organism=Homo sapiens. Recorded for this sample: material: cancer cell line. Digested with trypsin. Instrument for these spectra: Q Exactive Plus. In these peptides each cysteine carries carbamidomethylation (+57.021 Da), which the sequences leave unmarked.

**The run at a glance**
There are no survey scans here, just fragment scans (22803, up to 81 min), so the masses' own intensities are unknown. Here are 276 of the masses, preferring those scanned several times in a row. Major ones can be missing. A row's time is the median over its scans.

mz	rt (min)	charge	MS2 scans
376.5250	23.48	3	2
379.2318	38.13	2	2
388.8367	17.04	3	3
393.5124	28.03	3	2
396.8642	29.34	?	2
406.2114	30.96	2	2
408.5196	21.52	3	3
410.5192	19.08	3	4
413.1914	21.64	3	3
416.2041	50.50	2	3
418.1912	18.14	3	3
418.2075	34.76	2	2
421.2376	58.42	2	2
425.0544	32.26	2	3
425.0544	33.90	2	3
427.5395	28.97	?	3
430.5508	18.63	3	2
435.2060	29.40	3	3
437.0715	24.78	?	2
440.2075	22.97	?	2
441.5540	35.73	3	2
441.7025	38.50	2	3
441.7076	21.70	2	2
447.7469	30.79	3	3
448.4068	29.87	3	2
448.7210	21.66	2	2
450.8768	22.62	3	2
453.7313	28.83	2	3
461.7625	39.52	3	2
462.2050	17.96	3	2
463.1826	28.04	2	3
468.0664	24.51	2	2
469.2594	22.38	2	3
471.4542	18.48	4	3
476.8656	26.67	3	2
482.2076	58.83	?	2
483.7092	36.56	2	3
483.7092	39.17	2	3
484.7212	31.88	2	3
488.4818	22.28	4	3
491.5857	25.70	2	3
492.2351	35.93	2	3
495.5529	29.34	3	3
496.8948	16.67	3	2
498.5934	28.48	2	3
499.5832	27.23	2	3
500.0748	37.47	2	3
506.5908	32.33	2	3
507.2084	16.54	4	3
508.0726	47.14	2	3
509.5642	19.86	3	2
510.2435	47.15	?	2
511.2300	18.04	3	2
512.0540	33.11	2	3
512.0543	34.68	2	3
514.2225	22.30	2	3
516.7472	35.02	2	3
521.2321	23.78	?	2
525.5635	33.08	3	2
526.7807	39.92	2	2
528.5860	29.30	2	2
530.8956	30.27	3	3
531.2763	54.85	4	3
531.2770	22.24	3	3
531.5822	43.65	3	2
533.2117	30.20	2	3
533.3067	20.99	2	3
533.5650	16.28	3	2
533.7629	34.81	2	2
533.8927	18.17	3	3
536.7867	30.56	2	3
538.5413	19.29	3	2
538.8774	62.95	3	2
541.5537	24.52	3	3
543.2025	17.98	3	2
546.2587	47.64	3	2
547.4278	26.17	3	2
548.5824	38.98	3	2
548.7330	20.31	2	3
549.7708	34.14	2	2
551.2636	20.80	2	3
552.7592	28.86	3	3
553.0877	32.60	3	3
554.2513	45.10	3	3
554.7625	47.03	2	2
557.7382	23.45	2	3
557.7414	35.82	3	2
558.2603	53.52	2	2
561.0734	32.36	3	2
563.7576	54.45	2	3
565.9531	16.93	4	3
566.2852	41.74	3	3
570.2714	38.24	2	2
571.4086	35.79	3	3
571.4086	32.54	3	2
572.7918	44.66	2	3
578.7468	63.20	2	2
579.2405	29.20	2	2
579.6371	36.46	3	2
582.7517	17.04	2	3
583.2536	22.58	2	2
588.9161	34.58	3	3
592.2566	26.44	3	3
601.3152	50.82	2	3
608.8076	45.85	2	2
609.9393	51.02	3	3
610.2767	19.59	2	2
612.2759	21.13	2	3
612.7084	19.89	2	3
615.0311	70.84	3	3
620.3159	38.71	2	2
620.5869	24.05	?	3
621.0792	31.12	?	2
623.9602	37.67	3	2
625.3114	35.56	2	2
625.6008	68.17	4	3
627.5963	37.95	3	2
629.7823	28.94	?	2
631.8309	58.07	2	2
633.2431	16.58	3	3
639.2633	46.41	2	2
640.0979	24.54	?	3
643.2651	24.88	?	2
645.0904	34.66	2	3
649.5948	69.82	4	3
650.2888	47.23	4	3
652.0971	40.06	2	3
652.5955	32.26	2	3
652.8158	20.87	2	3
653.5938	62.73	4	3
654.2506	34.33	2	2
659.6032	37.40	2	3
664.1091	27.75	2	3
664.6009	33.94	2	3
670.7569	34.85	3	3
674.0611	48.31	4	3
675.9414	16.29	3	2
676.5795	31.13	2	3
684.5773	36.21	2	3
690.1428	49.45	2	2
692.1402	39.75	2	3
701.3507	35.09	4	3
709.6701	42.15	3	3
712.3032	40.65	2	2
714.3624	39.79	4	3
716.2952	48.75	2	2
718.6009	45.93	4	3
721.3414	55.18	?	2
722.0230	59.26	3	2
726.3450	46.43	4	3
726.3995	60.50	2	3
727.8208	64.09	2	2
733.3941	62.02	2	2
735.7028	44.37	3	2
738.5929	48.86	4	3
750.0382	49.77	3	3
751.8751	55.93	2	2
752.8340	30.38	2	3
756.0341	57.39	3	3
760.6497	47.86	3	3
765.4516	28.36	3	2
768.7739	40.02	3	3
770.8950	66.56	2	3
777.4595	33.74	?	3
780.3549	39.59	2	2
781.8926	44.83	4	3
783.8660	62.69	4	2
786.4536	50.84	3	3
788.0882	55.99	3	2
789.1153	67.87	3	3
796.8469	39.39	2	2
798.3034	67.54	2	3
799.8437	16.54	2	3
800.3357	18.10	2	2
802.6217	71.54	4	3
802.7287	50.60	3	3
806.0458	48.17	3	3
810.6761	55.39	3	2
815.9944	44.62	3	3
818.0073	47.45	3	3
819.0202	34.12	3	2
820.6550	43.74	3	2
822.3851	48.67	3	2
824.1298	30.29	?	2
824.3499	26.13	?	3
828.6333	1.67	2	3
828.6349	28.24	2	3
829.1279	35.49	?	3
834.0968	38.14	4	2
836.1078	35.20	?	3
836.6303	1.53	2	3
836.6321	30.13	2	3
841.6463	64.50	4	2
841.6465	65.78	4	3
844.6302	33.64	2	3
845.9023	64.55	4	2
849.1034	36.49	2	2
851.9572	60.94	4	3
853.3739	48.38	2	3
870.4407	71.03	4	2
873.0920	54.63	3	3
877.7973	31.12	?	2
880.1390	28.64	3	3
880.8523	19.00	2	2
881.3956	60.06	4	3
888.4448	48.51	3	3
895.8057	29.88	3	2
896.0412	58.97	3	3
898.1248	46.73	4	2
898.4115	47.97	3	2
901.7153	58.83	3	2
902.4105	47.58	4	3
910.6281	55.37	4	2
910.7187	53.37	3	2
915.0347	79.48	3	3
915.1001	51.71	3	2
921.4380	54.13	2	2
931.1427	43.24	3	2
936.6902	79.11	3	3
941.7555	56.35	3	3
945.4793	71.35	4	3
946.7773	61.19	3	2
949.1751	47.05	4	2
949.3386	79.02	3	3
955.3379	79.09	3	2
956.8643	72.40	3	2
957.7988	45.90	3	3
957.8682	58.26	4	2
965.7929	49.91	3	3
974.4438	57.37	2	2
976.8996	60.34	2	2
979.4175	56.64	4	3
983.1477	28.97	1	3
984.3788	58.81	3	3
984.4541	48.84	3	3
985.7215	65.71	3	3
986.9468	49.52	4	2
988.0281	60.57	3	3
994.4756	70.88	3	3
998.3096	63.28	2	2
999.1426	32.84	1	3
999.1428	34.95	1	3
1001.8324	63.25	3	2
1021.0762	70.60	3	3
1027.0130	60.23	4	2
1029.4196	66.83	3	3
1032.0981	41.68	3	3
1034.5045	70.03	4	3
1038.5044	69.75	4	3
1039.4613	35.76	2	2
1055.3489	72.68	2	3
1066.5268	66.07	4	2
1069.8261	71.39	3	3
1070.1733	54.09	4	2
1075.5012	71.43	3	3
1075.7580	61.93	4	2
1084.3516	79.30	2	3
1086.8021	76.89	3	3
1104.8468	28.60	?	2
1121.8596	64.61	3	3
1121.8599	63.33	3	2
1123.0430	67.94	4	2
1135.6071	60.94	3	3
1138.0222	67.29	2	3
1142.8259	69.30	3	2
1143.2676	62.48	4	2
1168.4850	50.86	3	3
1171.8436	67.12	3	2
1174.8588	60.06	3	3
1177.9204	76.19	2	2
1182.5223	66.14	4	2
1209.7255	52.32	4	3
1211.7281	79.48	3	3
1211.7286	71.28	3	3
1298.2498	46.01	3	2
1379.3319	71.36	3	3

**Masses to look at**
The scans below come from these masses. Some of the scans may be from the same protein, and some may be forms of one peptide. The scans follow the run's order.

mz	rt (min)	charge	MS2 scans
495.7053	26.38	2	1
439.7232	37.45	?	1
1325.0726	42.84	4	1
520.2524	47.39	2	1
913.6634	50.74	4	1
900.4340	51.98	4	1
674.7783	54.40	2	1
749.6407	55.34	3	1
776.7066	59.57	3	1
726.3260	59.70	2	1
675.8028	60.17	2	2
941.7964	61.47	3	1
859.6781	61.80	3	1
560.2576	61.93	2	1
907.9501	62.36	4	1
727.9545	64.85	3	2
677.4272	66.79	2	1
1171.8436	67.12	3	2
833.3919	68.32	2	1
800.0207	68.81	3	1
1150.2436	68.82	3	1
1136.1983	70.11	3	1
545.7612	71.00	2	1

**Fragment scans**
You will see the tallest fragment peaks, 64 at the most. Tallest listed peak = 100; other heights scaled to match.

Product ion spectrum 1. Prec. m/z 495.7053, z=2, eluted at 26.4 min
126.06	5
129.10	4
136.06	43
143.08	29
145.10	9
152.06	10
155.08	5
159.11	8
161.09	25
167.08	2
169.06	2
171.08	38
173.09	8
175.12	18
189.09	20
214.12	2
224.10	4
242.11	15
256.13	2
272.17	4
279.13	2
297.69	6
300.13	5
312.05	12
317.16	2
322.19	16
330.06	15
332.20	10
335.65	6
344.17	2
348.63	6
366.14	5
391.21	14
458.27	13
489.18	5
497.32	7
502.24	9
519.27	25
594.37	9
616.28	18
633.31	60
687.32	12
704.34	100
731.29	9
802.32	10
Peak identities: y1 +R (175.12), y2 +F (322.19), y3 +S[+79.9663] (489.18), y5 +NQ (731.29), y5++ (366.14), y6 +A (802.32), b2 +ST (189.09), y3-H3PO4 (391.21), y4-H3PO4 (519.27), y5-H3PO4 (633.31), y5-H3PO4++ (317.16), y6-H3PO4 (704.34), b2-H2O (171.08), b3-H2O (242.11), a2 (161.09), TA-CO internal (145.10), TA-H2O internal (155.08), TA internal (173.09)
Plausible peptides:
#1 STANQS[+79.9663]FR (very high)
From: Rho-associated protein kinase 1 (ROCK1, Q13464)

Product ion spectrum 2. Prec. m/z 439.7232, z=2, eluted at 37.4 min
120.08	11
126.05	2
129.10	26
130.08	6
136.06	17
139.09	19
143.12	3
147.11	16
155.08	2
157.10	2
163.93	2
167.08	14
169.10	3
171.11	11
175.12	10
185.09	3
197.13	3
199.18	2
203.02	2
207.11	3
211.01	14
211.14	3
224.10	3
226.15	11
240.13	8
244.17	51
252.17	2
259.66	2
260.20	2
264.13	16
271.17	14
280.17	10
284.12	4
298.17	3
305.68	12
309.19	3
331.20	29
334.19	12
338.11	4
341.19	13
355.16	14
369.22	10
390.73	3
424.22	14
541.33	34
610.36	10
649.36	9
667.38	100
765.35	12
Peak identities: y1 +K (147.11), y2 +P (244.17), y3 +S (331.20), y5 +PL (541.33), y5++ (271.17), y7 +GS[+79.9663] (765.35), b2 +IG (171.11), b3 +S[+79.9663] (338.11), y1-H2O (129.10), y1-NH3 (130.08), y2-H2O (226.15), y6-H3PO4 (610.36), y6-H3PO4++ (305.68), y7-H3PO4 (667.38), y7-H3PO4++ (334.19), b3-H3PO4 (240.13), a2 (143.12), precursor-H3PO4++ (390.73), SP-CO internal (157.10), SP-H2O internal (167.08), SP internal (185.09), PL internal (211.14), PLS-H2O internal (280.17), PLS internal (298.17)
Plausible peptides:
#1 IGS[+79.9663]PLSPK (very high)
From: La-related protein 1B (LARP1B, Q659C4)

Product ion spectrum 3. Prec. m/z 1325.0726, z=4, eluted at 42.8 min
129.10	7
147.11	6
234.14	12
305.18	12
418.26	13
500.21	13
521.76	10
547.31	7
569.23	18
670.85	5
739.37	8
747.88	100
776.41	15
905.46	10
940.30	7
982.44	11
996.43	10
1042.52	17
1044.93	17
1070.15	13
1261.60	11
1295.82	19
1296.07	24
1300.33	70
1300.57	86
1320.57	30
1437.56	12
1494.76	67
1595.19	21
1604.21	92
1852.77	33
Peak identities: nothing assigned
Plausible peptides: none found

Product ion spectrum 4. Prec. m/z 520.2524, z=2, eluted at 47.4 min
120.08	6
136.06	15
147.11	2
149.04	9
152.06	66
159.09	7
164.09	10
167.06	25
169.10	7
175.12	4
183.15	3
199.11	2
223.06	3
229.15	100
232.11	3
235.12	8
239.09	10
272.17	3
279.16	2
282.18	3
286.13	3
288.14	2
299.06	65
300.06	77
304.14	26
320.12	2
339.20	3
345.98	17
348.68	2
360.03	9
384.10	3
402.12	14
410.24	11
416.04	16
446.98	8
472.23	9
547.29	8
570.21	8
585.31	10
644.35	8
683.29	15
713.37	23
Peak identities: y2 +PL (229.15), b3 +S[+79.9663]PH (402.12), b5 +PA (570.21), b6 +I (683.29), y3-H2O (339.20), b3-H3PO4 (304.14), b3-H2O (384.10), b5-H3PO4 (472.23), b6-H3PO4 (585.31), b7-H3PO4 (713.37), PAI internal (282.18), PAIQ internal (410.24), PHPAIQ internal (644.35)
Plausible peptides:
#1 S[+79.9663]PHPAIQPL (very high)
From: Polyadenylate-binding protein 4 (PABPC4, Q13310)

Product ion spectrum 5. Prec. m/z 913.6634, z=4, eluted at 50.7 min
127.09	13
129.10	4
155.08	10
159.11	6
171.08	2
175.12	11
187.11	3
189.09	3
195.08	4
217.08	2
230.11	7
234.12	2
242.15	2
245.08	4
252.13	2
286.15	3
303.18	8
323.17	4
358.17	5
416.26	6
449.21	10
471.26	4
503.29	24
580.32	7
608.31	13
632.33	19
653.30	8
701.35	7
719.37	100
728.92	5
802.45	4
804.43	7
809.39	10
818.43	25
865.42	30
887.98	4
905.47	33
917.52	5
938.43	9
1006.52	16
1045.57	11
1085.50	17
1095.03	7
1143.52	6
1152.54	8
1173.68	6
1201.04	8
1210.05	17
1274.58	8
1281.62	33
Peak identities: y1 +R (175.12), y2 +Q (303.18), y3 +L (416.26), y4 +S (503.29), y5 +E (632.33), y6 +S (719.37), y7 +V (818.43), y8 +S (905.47), y9 +T (1006.52), b2 +TQ (230.11), b3 +Q (358.17), b4 +L (471.26), b5 +H (608.31), b7 +PV (804.43), b8 +L (917.52), b9 +Q (1045.57), b10 +K (1173.68), b13++ +PSV (728.92), b14++ +F (802.45), b16++ +GN (887.98), y2-NH3 (286.15), y6-H2O (701.35), b20-H3PO4++ (1095.03), b21-H3PO4++ (1152.54), b22-H3PO4++ (1210.05), b23-H3PO4++ (1274.58), a5 (580.32), SV-CO internal (159.11), TS-H2O internal (171.08), SV internal (187.11), TS internal (189.09), SE internal (217.08), QL internal (242.15), DE internal (245.08)
Plausible peptides:
#1 TQQLHPVLQKPSVFGNDS[+79.9663]DDDDETSVSESLQR (very high)
From: Nuclear speckle splicing regulatory protein 1 (NSRP1, Q9H0G5)

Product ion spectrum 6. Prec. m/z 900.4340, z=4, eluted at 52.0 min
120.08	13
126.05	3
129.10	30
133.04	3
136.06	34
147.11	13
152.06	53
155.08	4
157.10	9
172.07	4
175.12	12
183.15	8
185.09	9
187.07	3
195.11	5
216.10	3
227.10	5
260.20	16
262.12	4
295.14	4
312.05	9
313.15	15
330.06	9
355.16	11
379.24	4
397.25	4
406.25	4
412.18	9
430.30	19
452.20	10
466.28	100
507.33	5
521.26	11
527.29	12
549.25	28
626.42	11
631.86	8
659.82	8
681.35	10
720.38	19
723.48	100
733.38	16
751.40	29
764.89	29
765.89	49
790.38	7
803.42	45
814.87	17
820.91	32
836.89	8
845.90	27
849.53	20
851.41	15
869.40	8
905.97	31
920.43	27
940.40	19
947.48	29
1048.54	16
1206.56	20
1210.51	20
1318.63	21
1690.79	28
Peak identities: y1 +K (147.11), y2 +I (260.20), y4 +GL (430.30), y6 +PV (626.42), y7 +P (723.48), y10 +TGS[+79.9663] (1048.54), b7 (751.40), b17 (1690.79), b17++ (845.90), y1-H2O (129.10), y13-H3PO4++ (631.86), y18-H3PO4++ (905.97), b4-NH3++ (227.10), b7-H2O (733.38), b14-H2O (1318.63), b14-H2O++ (659.82), b17-H2O++ (836.89), GGT internal (216.10), PSQ-H2O internal (295.14), PSQ internal (313.15), PPLA internal (379.24), GPEQ internal (412.18), PPPC internal (452.20), PPPPC internal (549.25), C(cam) immonium (133.04)
Plausible peptides:
#1 EDKPPLAPSGGTEGPEQPPPPCPSQTGS[+79.9663]PPVGLIK (high)
From: Ataxin-2-like protein (ATXN2L, Q8WWM7)

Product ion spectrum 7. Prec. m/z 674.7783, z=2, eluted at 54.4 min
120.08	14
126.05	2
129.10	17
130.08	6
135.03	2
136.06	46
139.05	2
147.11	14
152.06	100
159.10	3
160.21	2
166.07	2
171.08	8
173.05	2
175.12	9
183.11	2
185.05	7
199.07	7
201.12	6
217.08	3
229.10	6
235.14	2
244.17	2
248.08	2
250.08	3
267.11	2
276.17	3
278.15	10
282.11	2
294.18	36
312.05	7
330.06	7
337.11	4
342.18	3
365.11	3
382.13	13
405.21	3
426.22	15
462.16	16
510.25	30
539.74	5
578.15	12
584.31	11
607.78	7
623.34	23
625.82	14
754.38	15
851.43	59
Peak identities: y1 +K (147.11), y2 +F (294.18), y4 +SE (510.25), y5 +L (623.34), y6 +M (754.38), y7 +P (851.43), y7++ (426.22), y1-H2O (129.10), y1-NH3 (130.08), y2-H2O (276.17), y3-H2O (405.21), b2-NH3 (199.07), b5-NH3 (578.15), SE internal (217.08), PM internal (229.10), PML internal (342.18), F immonium (120.08)
Plausible peptides:
#1 QSS[+79.9663]DPMLSEFK (high)
#2 QS[+79.9663]SDPMLSEFK (very low)
The site of the modification is ambiguous.
From: Rho guanine nucleotide exchange factor 1 (ARHGEF1, Q92888)

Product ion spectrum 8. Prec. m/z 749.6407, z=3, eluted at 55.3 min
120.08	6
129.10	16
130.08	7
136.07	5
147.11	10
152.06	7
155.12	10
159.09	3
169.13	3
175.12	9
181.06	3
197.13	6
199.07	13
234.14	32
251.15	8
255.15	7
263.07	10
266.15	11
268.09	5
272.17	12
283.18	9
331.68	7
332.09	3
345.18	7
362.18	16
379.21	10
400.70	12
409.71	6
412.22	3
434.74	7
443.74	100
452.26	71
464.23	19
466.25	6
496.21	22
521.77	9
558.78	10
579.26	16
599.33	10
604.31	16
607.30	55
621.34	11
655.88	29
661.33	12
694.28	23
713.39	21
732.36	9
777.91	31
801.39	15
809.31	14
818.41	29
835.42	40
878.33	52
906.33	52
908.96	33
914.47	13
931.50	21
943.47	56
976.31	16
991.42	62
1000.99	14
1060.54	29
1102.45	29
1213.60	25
Peak identities: y1 +K (147.11), y2 +S (234.14), y4 +TE (464.23), y5 +D (579.26), y6 +D (694.28), y7 +D (809.31), y8 +S[+79.9663] (976.31), b3 +QLH (379.21), b5 +LE (621.34), y1-H2O (129.10), y3-H2O (345.18), y9-H3PO4 (991.42), y9-H3PO4++ (496.21), b3-NH3 (362.18), b5-NH3 (604.31), b6-NH3 (661.33), b7-NH3 (732.36), b8-H3PO4 (818.41), b8-H3PO4++ (409.71), b9-H3PO4 (931.50), b9-H3PO4++ (466.25), b10-H3PO4 (1060.54)
Plausible peptides:
#1 QLHLEGAS[+79.9663]LELS[+79.9663]DDDTESK (very high)
From: Myosin-10 (MYH10, P35580)

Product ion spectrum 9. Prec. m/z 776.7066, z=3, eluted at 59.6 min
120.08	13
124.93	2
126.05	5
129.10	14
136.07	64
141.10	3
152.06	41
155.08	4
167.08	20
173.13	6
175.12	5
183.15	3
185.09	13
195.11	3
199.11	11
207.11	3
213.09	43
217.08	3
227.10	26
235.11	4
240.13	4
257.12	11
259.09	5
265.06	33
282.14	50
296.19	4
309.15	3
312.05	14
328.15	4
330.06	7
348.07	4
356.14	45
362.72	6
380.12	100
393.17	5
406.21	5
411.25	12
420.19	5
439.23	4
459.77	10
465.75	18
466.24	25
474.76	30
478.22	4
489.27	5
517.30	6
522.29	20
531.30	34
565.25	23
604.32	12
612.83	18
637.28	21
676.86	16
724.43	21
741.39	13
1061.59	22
Peak identities: y3 +PS[+79.9663]P (380.12), b7++ (439.23), b8++ +A (474.76), b9 +L (1061.59), b9++ (531.30), b10++ +Y (612.83), b12++ +AG (676.86), y2-H3PO4 (185.09), y2-H2O (265.06), y3-H3PO4 (282.14), y6-H3PO4 (637.28), b8-H2O++ (465.75), b8-NH3++ (466.24), b9-H2O++ (522.29), b10-NH3++ (604.32), PE-CO internal (199.11), YA-CO internal (207.11), PE internal (227.10), YA internal (235.11), AGQ internal (257.12), EE internal (259.09), PEE internal (356.14), YAGQ internal (420.19), F immonium (120.08)
Plausible peptides:
#1 QFLHHTLALYAGQLPEEPS[+79.9663]P (high)
From: Tyrosine-protein phosphatase non-receptor type 7 (PTPN7, P35236)

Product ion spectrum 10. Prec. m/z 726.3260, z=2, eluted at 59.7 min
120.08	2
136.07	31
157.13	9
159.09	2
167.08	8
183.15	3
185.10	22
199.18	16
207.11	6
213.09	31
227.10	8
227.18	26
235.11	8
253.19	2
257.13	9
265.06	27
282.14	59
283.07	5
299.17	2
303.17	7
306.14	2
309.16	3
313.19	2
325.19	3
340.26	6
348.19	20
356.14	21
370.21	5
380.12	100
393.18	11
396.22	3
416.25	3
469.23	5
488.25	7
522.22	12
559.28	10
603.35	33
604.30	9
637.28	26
Peak identities: y2 +S[+79.9663]P (283.07), y3 +P (380.12), b3 +ALY (348.19), b6 +AGQ (604.30), y2-H2O (265.06), y3-H3PO4 (282.14), y6-H3PO4 (637.28), a2 (157.13), YA-CO internal (207.11), PE internal (227.10), YA internal (235.11), AGQ internal (257.13), GQL internal (299.17), PEE internal (356.14), AGQL internal (370.21), GQLP internal (396.22), LPEE internal (469.23), Y immonium (136.07)
Plausible peptides:
#1 ALYAGQLPEEPS[+79.9663]P (moderate)
From: Tyrosine-protein phosphatase non-receptor type 7 (PTPN7, P35236), if the peptide is right

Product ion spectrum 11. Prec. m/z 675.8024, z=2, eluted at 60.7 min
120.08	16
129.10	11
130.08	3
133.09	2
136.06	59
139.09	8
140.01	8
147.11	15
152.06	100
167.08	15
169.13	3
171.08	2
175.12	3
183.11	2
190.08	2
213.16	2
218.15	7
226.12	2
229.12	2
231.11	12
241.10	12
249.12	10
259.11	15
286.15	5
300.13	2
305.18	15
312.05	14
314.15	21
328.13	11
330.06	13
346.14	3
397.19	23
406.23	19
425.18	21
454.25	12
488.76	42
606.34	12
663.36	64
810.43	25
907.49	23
Peak identities: y1 +K (147.11), y2 +A (218.15), y3 +S (305.18), y4 +T (406.23), y6 +SI (606.34), y7 +G (663.36), y8 +F (810.43), y9 +P (907.49), y9++ (454.25), y1-H2O (129.10), y1-NH3 (130.08), y10-H3PO4++ (488.76), b2-H2O (259.11), b3-H3PO4 (346.14), a2 (249.12), F immonium (120.08)
Plausible peptides:
#1 EFS[+79.9663]PFGSITSAK (very high)
From: Polyadenylate-binding protein 4 (PABPC4, Q13310)

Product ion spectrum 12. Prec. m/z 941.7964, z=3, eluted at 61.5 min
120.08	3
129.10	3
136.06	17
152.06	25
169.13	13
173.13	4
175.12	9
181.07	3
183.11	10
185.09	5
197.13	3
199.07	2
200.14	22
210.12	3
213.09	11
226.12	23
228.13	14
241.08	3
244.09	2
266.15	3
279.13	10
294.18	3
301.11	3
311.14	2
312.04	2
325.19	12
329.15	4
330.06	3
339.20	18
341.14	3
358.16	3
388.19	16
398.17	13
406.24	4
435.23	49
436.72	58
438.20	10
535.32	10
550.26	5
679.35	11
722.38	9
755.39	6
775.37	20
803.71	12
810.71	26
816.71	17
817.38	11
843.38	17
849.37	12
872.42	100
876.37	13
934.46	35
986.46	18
Peak identities: y1 +R (175.12), y3 +PY (435.23), y4 +D (550.26), y6 +PQ (775.37), y6++ (388.19), y7 +P (872.42), y7++ (436.72), y8 +N (986.46), b2 +QV (228.13), b3 +P (325.19), b2-H2O (210.12), b4-H2O (406.24), a2 (200.14), VP-CO internal (169.13), PD-CO internal (185.09), VP internal (197.13), PD internal (213.09), PQ internal (226.12), QD internal (244.09), PVP internal (294.18), PQL internal (339.20), PQD internal (341.14), PPQD internal (438.20), PVPQL internal (535.32)
Plausible peptides:
#1 QVPVPQLPVQSATS[+79.9663]PDLNPPQDPYR (moderate)
#2 QVPVPQLPVQSAT[+79.9663]SPDLNPPQDPYR (very low)
#3 QVPVPQLPVQS[+79.9663]ATSPDLNPPQDPYR (very low)
The site of the modification is ambiguous.
From: Transcription factor 4 (TCF4, P15884)

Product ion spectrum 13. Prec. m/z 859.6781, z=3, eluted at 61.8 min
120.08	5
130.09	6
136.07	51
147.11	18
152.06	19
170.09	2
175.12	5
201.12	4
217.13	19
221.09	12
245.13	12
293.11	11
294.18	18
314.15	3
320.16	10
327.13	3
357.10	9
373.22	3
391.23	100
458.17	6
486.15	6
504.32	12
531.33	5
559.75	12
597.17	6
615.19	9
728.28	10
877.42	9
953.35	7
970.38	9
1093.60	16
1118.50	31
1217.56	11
Peak identities: y1 +K (147.11), y2 +F (294.18), y3 +P (391.23), y4 +I (504.32), y7 +DEE (877.42), b2 +YG (221.09), b3 +V (320.16), b8 (970.38), y1-NH3 (130.09), y3-H2O (373.22), y10-H3PO4 (1118.50), y10-H3PO4++ (559.75), y11-H3PO4 (1217.56), b8-NH3 (953.35), PF-CO internal (217.13), PF internal (245.13), YE internal (293.11), F immonium (120.08), Y immonium (136.07)
Plausible peptides:
#1 YGVYEDENYEVGS[+79.9663]DDEEIPFK (very high)
From: E3 ubiquitin-protein ligase RNF113A (RNF113A, O15541)

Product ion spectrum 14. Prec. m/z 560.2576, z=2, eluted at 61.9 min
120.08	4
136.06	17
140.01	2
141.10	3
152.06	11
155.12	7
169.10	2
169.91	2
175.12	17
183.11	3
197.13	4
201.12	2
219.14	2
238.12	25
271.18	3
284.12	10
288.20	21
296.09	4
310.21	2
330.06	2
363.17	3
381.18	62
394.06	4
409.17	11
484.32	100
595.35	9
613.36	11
Peak identities: y1 +R (175.12), y2 +L (288.20), y4 +PV (484.32), y5 +E (613.36), b3 +[-17.0265]-QDS[+79.9663] (394.06), y2-NH3 (271.18), y5-H2O (595.35), b3-H3PO4 (296.09), b4-H3PO4 (409.17), PV internal (197.13), PVL internal (310.21)
Plausible peptides:
#1 [-17.0265]-QDS[+79.9663]LEPVLR (very high)
From: Isoform 2 of TSC22 domain family protein 3 (TSC22D3, Q99576-3)

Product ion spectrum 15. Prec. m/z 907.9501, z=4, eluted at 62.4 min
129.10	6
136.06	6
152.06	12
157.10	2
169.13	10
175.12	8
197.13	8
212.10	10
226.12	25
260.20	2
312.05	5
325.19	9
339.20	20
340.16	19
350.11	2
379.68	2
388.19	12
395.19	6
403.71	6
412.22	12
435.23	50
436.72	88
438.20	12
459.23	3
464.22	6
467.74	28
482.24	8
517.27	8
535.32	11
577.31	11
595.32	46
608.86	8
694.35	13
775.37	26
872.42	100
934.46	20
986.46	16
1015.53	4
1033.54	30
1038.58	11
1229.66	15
Peak identities: y1 +R (175.12), y3 +PY (435.23), y6 +PQD (775.37), y6++ (388.19), y7 +P (872.42), y7++ (436.72), y8 +N (986.46), b5 (482.24), b6 +L (595.32), b8++ +PN (403.71), b9 +Q (934.46), b9++ (467.74), b10 +V (1033.54), b10++ (517.27), b12 +PV (1229.66), y6-NH3++ (379.68), b5-H2O (464.22), b6-H2O (577.31), b8-NH3++ (395.19), b9-NH3++ (459.23), b10-H2O (1015.53), VP-CO internal (169.13), VP internal (197.13), PN internal (212.10), PQ internal (226.12), LPN internal (325.19), PQL internal (339.20), PNQ internal (340.16), PPQD internal (438.20), PVPQL internal (535.32)
Plausible peptides:
#1 GSHSLLPNQVPVPQLPVQSATS[+79.9663]PDLNPPQDPYR (moderate)
#2 GSHSLLPNQVPVPQLPVQSAT[+79.9663]SPDLNPPQDPYR (very low)
#3 GSHSLLPNQVPVPQLPVQS[+79.9663]ATSPDLNPPQDPYR (very low)
The site of the modification is ambiguous.
From: Transcription factor 4 (TCF4, P15884)

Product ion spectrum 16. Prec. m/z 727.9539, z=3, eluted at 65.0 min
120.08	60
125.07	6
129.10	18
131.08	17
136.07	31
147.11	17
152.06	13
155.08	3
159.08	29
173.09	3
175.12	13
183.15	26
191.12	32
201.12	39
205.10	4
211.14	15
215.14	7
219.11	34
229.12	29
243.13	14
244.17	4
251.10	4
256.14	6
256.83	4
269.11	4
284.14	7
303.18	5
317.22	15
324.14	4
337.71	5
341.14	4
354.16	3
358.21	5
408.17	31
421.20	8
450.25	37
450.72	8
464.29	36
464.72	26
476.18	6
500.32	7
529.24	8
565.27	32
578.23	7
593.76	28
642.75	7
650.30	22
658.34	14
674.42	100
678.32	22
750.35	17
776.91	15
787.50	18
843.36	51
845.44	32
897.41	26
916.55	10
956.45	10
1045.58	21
Peak identities: y1 +R (175.12), y2 +Q (303.18), y3 +F (450.25), y4 +D (565.27), y6 +DY (843.36), y7 +L (956.45), b4-H3PO4 (341.14), F immonium (120.08), Y immonium (136.07)
Plausible peptides:
#1 S[+79.9663]AAEMYGSSFDLDYDFQR (low)
#2 SAAEMYGSS[+79.9663]FDLDYDFQR (very low)
#3 SAAEMYGS[+79.9663]SFDLDYDFQR (very low)
#4 SAAEMY[+79.9663]GSSFDLDYDFQR (very low)
The site of the modification is ambiguous.
From: a variant or close relative of Heterogeneous nuclear ribonucleoproteins C1/C2 (HNRNPC, P07910)

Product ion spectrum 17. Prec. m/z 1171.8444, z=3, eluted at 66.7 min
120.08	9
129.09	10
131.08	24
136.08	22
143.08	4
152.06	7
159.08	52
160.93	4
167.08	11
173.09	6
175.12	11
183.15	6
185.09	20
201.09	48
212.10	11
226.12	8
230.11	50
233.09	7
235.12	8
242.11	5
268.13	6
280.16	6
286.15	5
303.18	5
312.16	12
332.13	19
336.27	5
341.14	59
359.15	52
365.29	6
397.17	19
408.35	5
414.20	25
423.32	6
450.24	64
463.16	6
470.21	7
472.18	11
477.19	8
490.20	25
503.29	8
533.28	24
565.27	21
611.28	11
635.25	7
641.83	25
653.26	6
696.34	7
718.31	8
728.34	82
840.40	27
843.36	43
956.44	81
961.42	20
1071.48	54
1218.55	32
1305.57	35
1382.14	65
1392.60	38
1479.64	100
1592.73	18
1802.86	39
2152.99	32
Peak identities: y1 +R (175.12), y2 +Q (303.18), y3 +F (450.24), y4 +D (565.27), y5 +Y (728.34), y6 +D (843.36), y7 +L (956.44), y8 +D (1071.48), y9 +F (1218.55), y10 +S (1305.57), y11 +S (1392.60), y12 +S (1479.64), y13 +L (1592.73), y15 +PL (1802.86), b2 +SA (159.08), b3 +A (230.11), b4 +E (359.15), b5 +M (490.20), b6 +Y (653.26), b18++ (961.42), y2-NH3 (286.15), y7-NH3++ (470.21), y19-H3PO4 (2152.99), y25-H3PO4++ (1382.14), b3-H2O (212.10), b4-H2O (341.14), b5-H2O (472.18), b6-H2O (635.25), a2 (131.08), AA internal (143.08), PS-H2O internal (167.08), AE-CO internal (173.09), PS internal (185.09), AE internal (201.09), HP internal (235.12), AEM internal (332.13), F immonium (120.08), Y immonium (136.08)
Plausible peptides:
#1 SAAEMYGSVTEHPSPS[+79.9663]PLLSSSFDLDYDFQR (low)
#2 SAAEMYGSVTEHPS[+79.9663]PSPLLSSSFDLDYDFQR (low)
#3 SAAEMYGS[+79.9663]VTEHPSPSPLLSSSFDLDYDFQR (very low)
The site of the modification is ambiguous.
From: Heterogeneous nuclear ribonucleoproteins C1/C2 (HNRNPC, P07910)

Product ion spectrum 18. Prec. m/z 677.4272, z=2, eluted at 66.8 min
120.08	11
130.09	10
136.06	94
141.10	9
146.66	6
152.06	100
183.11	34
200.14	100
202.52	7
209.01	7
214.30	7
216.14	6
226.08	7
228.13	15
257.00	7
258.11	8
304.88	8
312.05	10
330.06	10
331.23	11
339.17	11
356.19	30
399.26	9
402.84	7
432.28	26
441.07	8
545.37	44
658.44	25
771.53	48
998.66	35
Peak identities: y3 +AIK (331.23), y4 +T (432.28), y5 +L (545.37), y6 +I (658.44), y7 +L (771.53), y9 +NL (998.66), b2 +NL (228.13), b3 +Q (356.19), y1-NH3 (130.09), b3-NH3 (339.17), a2 (200.14)
Plausible peptides:
#1 NLQNLLILTAIK (very high)
From: Clathrin heavy chain 1 (CLTC, Q00610) (or a close relative)

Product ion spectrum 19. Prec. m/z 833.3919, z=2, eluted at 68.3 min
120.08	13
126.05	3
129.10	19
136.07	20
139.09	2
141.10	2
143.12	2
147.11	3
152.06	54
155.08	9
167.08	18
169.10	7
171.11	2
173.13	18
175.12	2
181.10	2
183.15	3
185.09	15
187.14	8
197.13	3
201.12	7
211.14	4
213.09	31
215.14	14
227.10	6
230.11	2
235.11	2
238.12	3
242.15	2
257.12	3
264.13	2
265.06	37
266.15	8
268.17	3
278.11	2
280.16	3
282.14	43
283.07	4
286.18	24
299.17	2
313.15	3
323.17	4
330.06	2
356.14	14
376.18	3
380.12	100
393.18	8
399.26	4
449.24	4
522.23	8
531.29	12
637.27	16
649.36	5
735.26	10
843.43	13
Peak identities: y2 +S[+79.9663]P (283.07), y3 +P (380.12), y6 +PEE (735.26), b2 +TL (215.14), b3 +A (286.18), b4 +L (399.26), y2-H3PO4 (185.09), y2-H2O (265.06), y3-H3PO4 (282.14), b2-H2O (197.13), b3-H2O (268.17), a2 (187.14), LP-CO internal (183.15), LP internal (211.14), PE internal (227.10), YA internal (235.11), QL internal (242.15), AGQ internal (257.12), GQL internal (299.17), PEE internal (356.14)
Plausible peptides:
#1 TLALYAGQLPEEPS[+79.9663]P (high)
From: Tyrosine-protein phosphatase non-receptor type 7 (PTPN7, P35236)

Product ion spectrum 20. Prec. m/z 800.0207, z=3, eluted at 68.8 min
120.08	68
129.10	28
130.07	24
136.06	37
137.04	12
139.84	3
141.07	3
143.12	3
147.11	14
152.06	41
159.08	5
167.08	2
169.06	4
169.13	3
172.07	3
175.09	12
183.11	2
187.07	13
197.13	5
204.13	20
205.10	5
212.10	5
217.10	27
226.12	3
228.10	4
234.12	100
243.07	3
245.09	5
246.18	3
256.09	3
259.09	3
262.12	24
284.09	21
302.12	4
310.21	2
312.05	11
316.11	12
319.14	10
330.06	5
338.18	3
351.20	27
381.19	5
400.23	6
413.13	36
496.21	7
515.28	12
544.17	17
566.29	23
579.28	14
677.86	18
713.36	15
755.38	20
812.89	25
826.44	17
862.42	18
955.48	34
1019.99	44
Peak identities: y1 +K (147.11), y2 +G (204.13), y3 +F (351.20), y5 +SQ (566.29), y6 +F (713.36), y7 +L (826.44), y8 +E (955.48), b2 +NF (262.12), b3 +G (319.14), y1-H2O (129.10), y13-H3PO4++ (755.38), y14-H3PO4++ (812.89), y15-H3PO4++ (862.42), y18-H3PO4++ (1019.99), b2-NH3 (245.09), b3-NH3 (302.12), a2 (234.12), GE-CO internal (159.08), GE-H2O internal (169.06), GE internal (187.07), FG internal (205.10), EE internal (259.09), GEE internal (316.11), F immonium (120.08)
Plausible peptides:
#1 NFGEEVDDES[+79.9663]LKELFSQFGK (very high)
From: Polyadenylate-binding protein 4 (PABPC4, Q13310)

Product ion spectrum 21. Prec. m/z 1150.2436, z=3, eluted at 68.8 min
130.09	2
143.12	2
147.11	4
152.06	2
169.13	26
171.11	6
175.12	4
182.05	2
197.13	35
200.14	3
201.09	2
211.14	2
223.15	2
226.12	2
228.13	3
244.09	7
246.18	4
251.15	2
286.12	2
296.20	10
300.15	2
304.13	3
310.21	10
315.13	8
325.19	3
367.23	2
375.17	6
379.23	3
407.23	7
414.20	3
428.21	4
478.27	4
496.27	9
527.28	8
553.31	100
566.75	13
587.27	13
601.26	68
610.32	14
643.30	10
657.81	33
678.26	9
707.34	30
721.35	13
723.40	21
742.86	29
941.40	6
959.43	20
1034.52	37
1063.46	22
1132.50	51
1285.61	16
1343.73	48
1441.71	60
Peak identities: y1 +R (175.12), y5 (553.31), y10 (1132.50), y10++ (566.75), y13 +PVI (1441.71), y13++ (721.35), b3 +ATM (304.13), b4 +A (375.17), b9 (959.43), b12 +VVQ (1285.61), y10-H3PO4 (1034.52), y13-H3PO4 (1343.73), b3-H2O (286.12), b9-H2O (941.40), VA-CO internal (143.12), PV-CO internal (169.13), VA internal (171.11), PV internal (197.13), VQ-CO internal (200.14), AE internal (201.09), IP internal (211.14), QP internal (226.12), VQ internal (228.13), NE internal (244.09), PVV internal (296.20), VAE internal (300.15), IPV internal (310.21), AEN internal (315.13), VQP internal (325.19), PVVA internal (367.23), VAEN internal (414.20), AENI internal (428.21), PVVAE internal (496.27), PVVAEN internal (610.32)
Plausible peptides:
#1 ATMAQNENVVVQPVVAENIPVIPLSDS[+79.9663]PPPSR (moderate)
#2 ATMAQNENVVVQPVVAENIPVIPLS[+79.9663]DSPPPSR (very low)
The site of the modification is ambiguous.
From: NK-tumor recognition protein (NKTR, P30414)

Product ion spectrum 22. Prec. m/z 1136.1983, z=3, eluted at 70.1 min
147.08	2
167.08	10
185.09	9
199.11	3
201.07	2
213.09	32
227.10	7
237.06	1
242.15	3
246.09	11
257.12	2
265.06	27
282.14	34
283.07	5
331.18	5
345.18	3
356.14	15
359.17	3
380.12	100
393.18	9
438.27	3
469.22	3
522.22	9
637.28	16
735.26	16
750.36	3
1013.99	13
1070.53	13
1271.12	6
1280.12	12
Against scan 9, this peptide measures about 1078.48 Da heavier. Shared peaks include scan 9's y3. Moved by the same mass, divided by the ion's charge: scan 9's b8++ to 1013.99 (b18++ here), b9++ to 1070.53 (b19++ here).
Peak identities: y2 +S[+79.9663]P (283.07), y3 +P (380.12), y6 +PEE (735.26), b3 +GGM (246.09), b4 +I (359.17), b18++ (1013.99), b19++ +L (1070.53), b23++ (1280.12), y2-H3PO4 (185.09), y2-H2O (265.06), y3-H3PO4 (282.14), y6-H3PO4 (637.28), y7-H3PO4 (750.36), b23-H2O++ (1271.12), a4 (331.18), PE-CO internal (199.11), PE internal (227.10), IQ internal (242.15), AGQ internal (257.12), PEE internal (356.14)
Plausible peptides:
#1 GGMIQTAEQYQFLHHTLALYAGQLPEEPS[+79.9663]P (high)
From: Tyrosine-protein phosphatase non-receptor type 7 (PTPN7, P35236)

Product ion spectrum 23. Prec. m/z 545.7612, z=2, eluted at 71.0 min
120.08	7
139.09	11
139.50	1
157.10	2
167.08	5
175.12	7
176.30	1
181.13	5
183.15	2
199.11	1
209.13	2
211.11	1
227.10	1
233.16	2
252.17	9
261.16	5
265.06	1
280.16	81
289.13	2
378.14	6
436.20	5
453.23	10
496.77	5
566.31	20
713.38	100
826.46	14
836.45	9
Peak identities: y1 +R (175.12), y3 +FM (453.23), y4 +I (566.31), y5 +F (713.38), y6 +L (826.46), b2 +S[+79.9663]P (265.06), b3 +L (378.14), y2-NH3 (289.13), y3-NH3 (436.20), b2-H3PO4 (167.08), b3-H3PO4 (280.16), precursor-H3PO4++ (496.77), LF-CO internal (233.16), LF internal (261.16), F immonium (120.08)
Plausible peptides:
#1 S[+79.9663]PLFIFMR (very high)
From: Bcl-2-like protein 11 (BCL2L11, O43521)

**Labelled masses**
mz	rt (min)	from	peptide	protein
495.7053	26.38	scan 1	STANQS[+79.9663]FR	ROCK1
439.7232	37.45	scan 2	IGS[+79.9663]PLSPK	LARP1B
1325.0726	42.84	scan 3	unlabelled	-
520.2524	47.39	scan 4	S[+79.9663]PHPAIQPL	PABPC4
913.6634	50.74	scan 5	TQQLHPVLQKPSVFGNDS[+79.9663]DDDDETSVSESLQR	NSRP1
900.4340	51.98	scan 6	EDKPPLAPSGGTEGPEQPPPPCPSQTGS[+79.9663]PPVGLIK	ATXN2L
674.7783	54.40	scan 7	QSS[+79.9663]DPMLSEFK (site uncertain)	ARHGEF1
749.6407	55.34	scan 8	QLHLEGAS[+79.9663]LELS[+79.9663]DDDTESK	MYH10
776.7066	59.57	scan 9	QFLHHTLALYAGQLPEEPS[+79.9663]P	PTPN7
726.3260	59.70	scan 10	ALYAGQLPEEPS[+79.9663]P (uncertain)	PTPN7, if the peptide is right
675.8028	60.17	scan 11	EFS[+79.9663]PFGSITSAK	PABPC4
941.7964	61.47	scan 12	QVPVPQLPVQSATS[+79.9663]PDLNPPQDPYR (site uncertain)	TCF4
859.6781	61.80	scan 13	YGVYEDENYEVGS[+79.9663]DDEEIPFK	RNF113A
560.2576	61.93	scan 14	[-17.0265]-QDS[+79.9663]LEPVLR	TSC22D3
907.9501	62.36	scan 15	GSHSLLPNQVPVPQLPVQSATS[+79.9663]PDLNPPQDPYR (site uncertain)	TCF4
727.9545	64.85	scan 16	S[+79.9663]AAEMYGSSFDLDYDFQR (site uncertain)	a variant or close relative of HNRNPC
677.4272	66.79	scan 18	NLQNLLILTAIK	CLTC (or a close relative)
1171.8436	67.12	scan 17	SAAEMYGSVTEHPSPS[+79.9663]PLLSSSFDLDYDFQR (site uncertain)	HNRNPC
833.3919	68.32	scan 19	TLALYAGQLPEEPS[+79.9663]P	PTPN7
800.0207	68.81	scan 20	NFGEEVDDES[+79.9663]LKELFSQFGK	PABPC4
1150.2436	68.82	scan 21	ATMAQNENVVVQPVVAENIPVIPLSDS[+79.9663]PPPSR (site uncertain)	NKTR
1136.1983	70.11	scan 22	GGMIQTAEQYQFLHHTLALYAGQLPEEPS[+79.9663]P	PTPN7
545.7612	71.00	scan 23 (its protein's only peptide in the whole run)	S[+79.9663]PLFIFMR	BCL2L11 (rests on one peptide)

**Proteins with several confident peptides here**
- Scans 4, 11 and 20: 3 peptides of Polyadenylate-binding protein 4 (PABPC4, Q13310). These scans cover residues 197-216, 313-324 and 531-539 of its 644 residues.
- Scans 9, 19 and 22: 3 peptides of Tyrosine-protein phosphatase non-receptor type 7 (PTPN7, P35236). These scans cover residues 331-360 of its 360 residues. Scan 10 may belong here too.
- Scans 12 and 15: 2 peptides of Transcription factor 4 (TCF4, P15884). These scans cover residues 463-495 of its 667 residues.
- Scans 16 and 17: 2 peptides of Heterogeneous nuclear ribonucleoproteins C1/C2 (HNRNPC, P07910) or of its close relatives.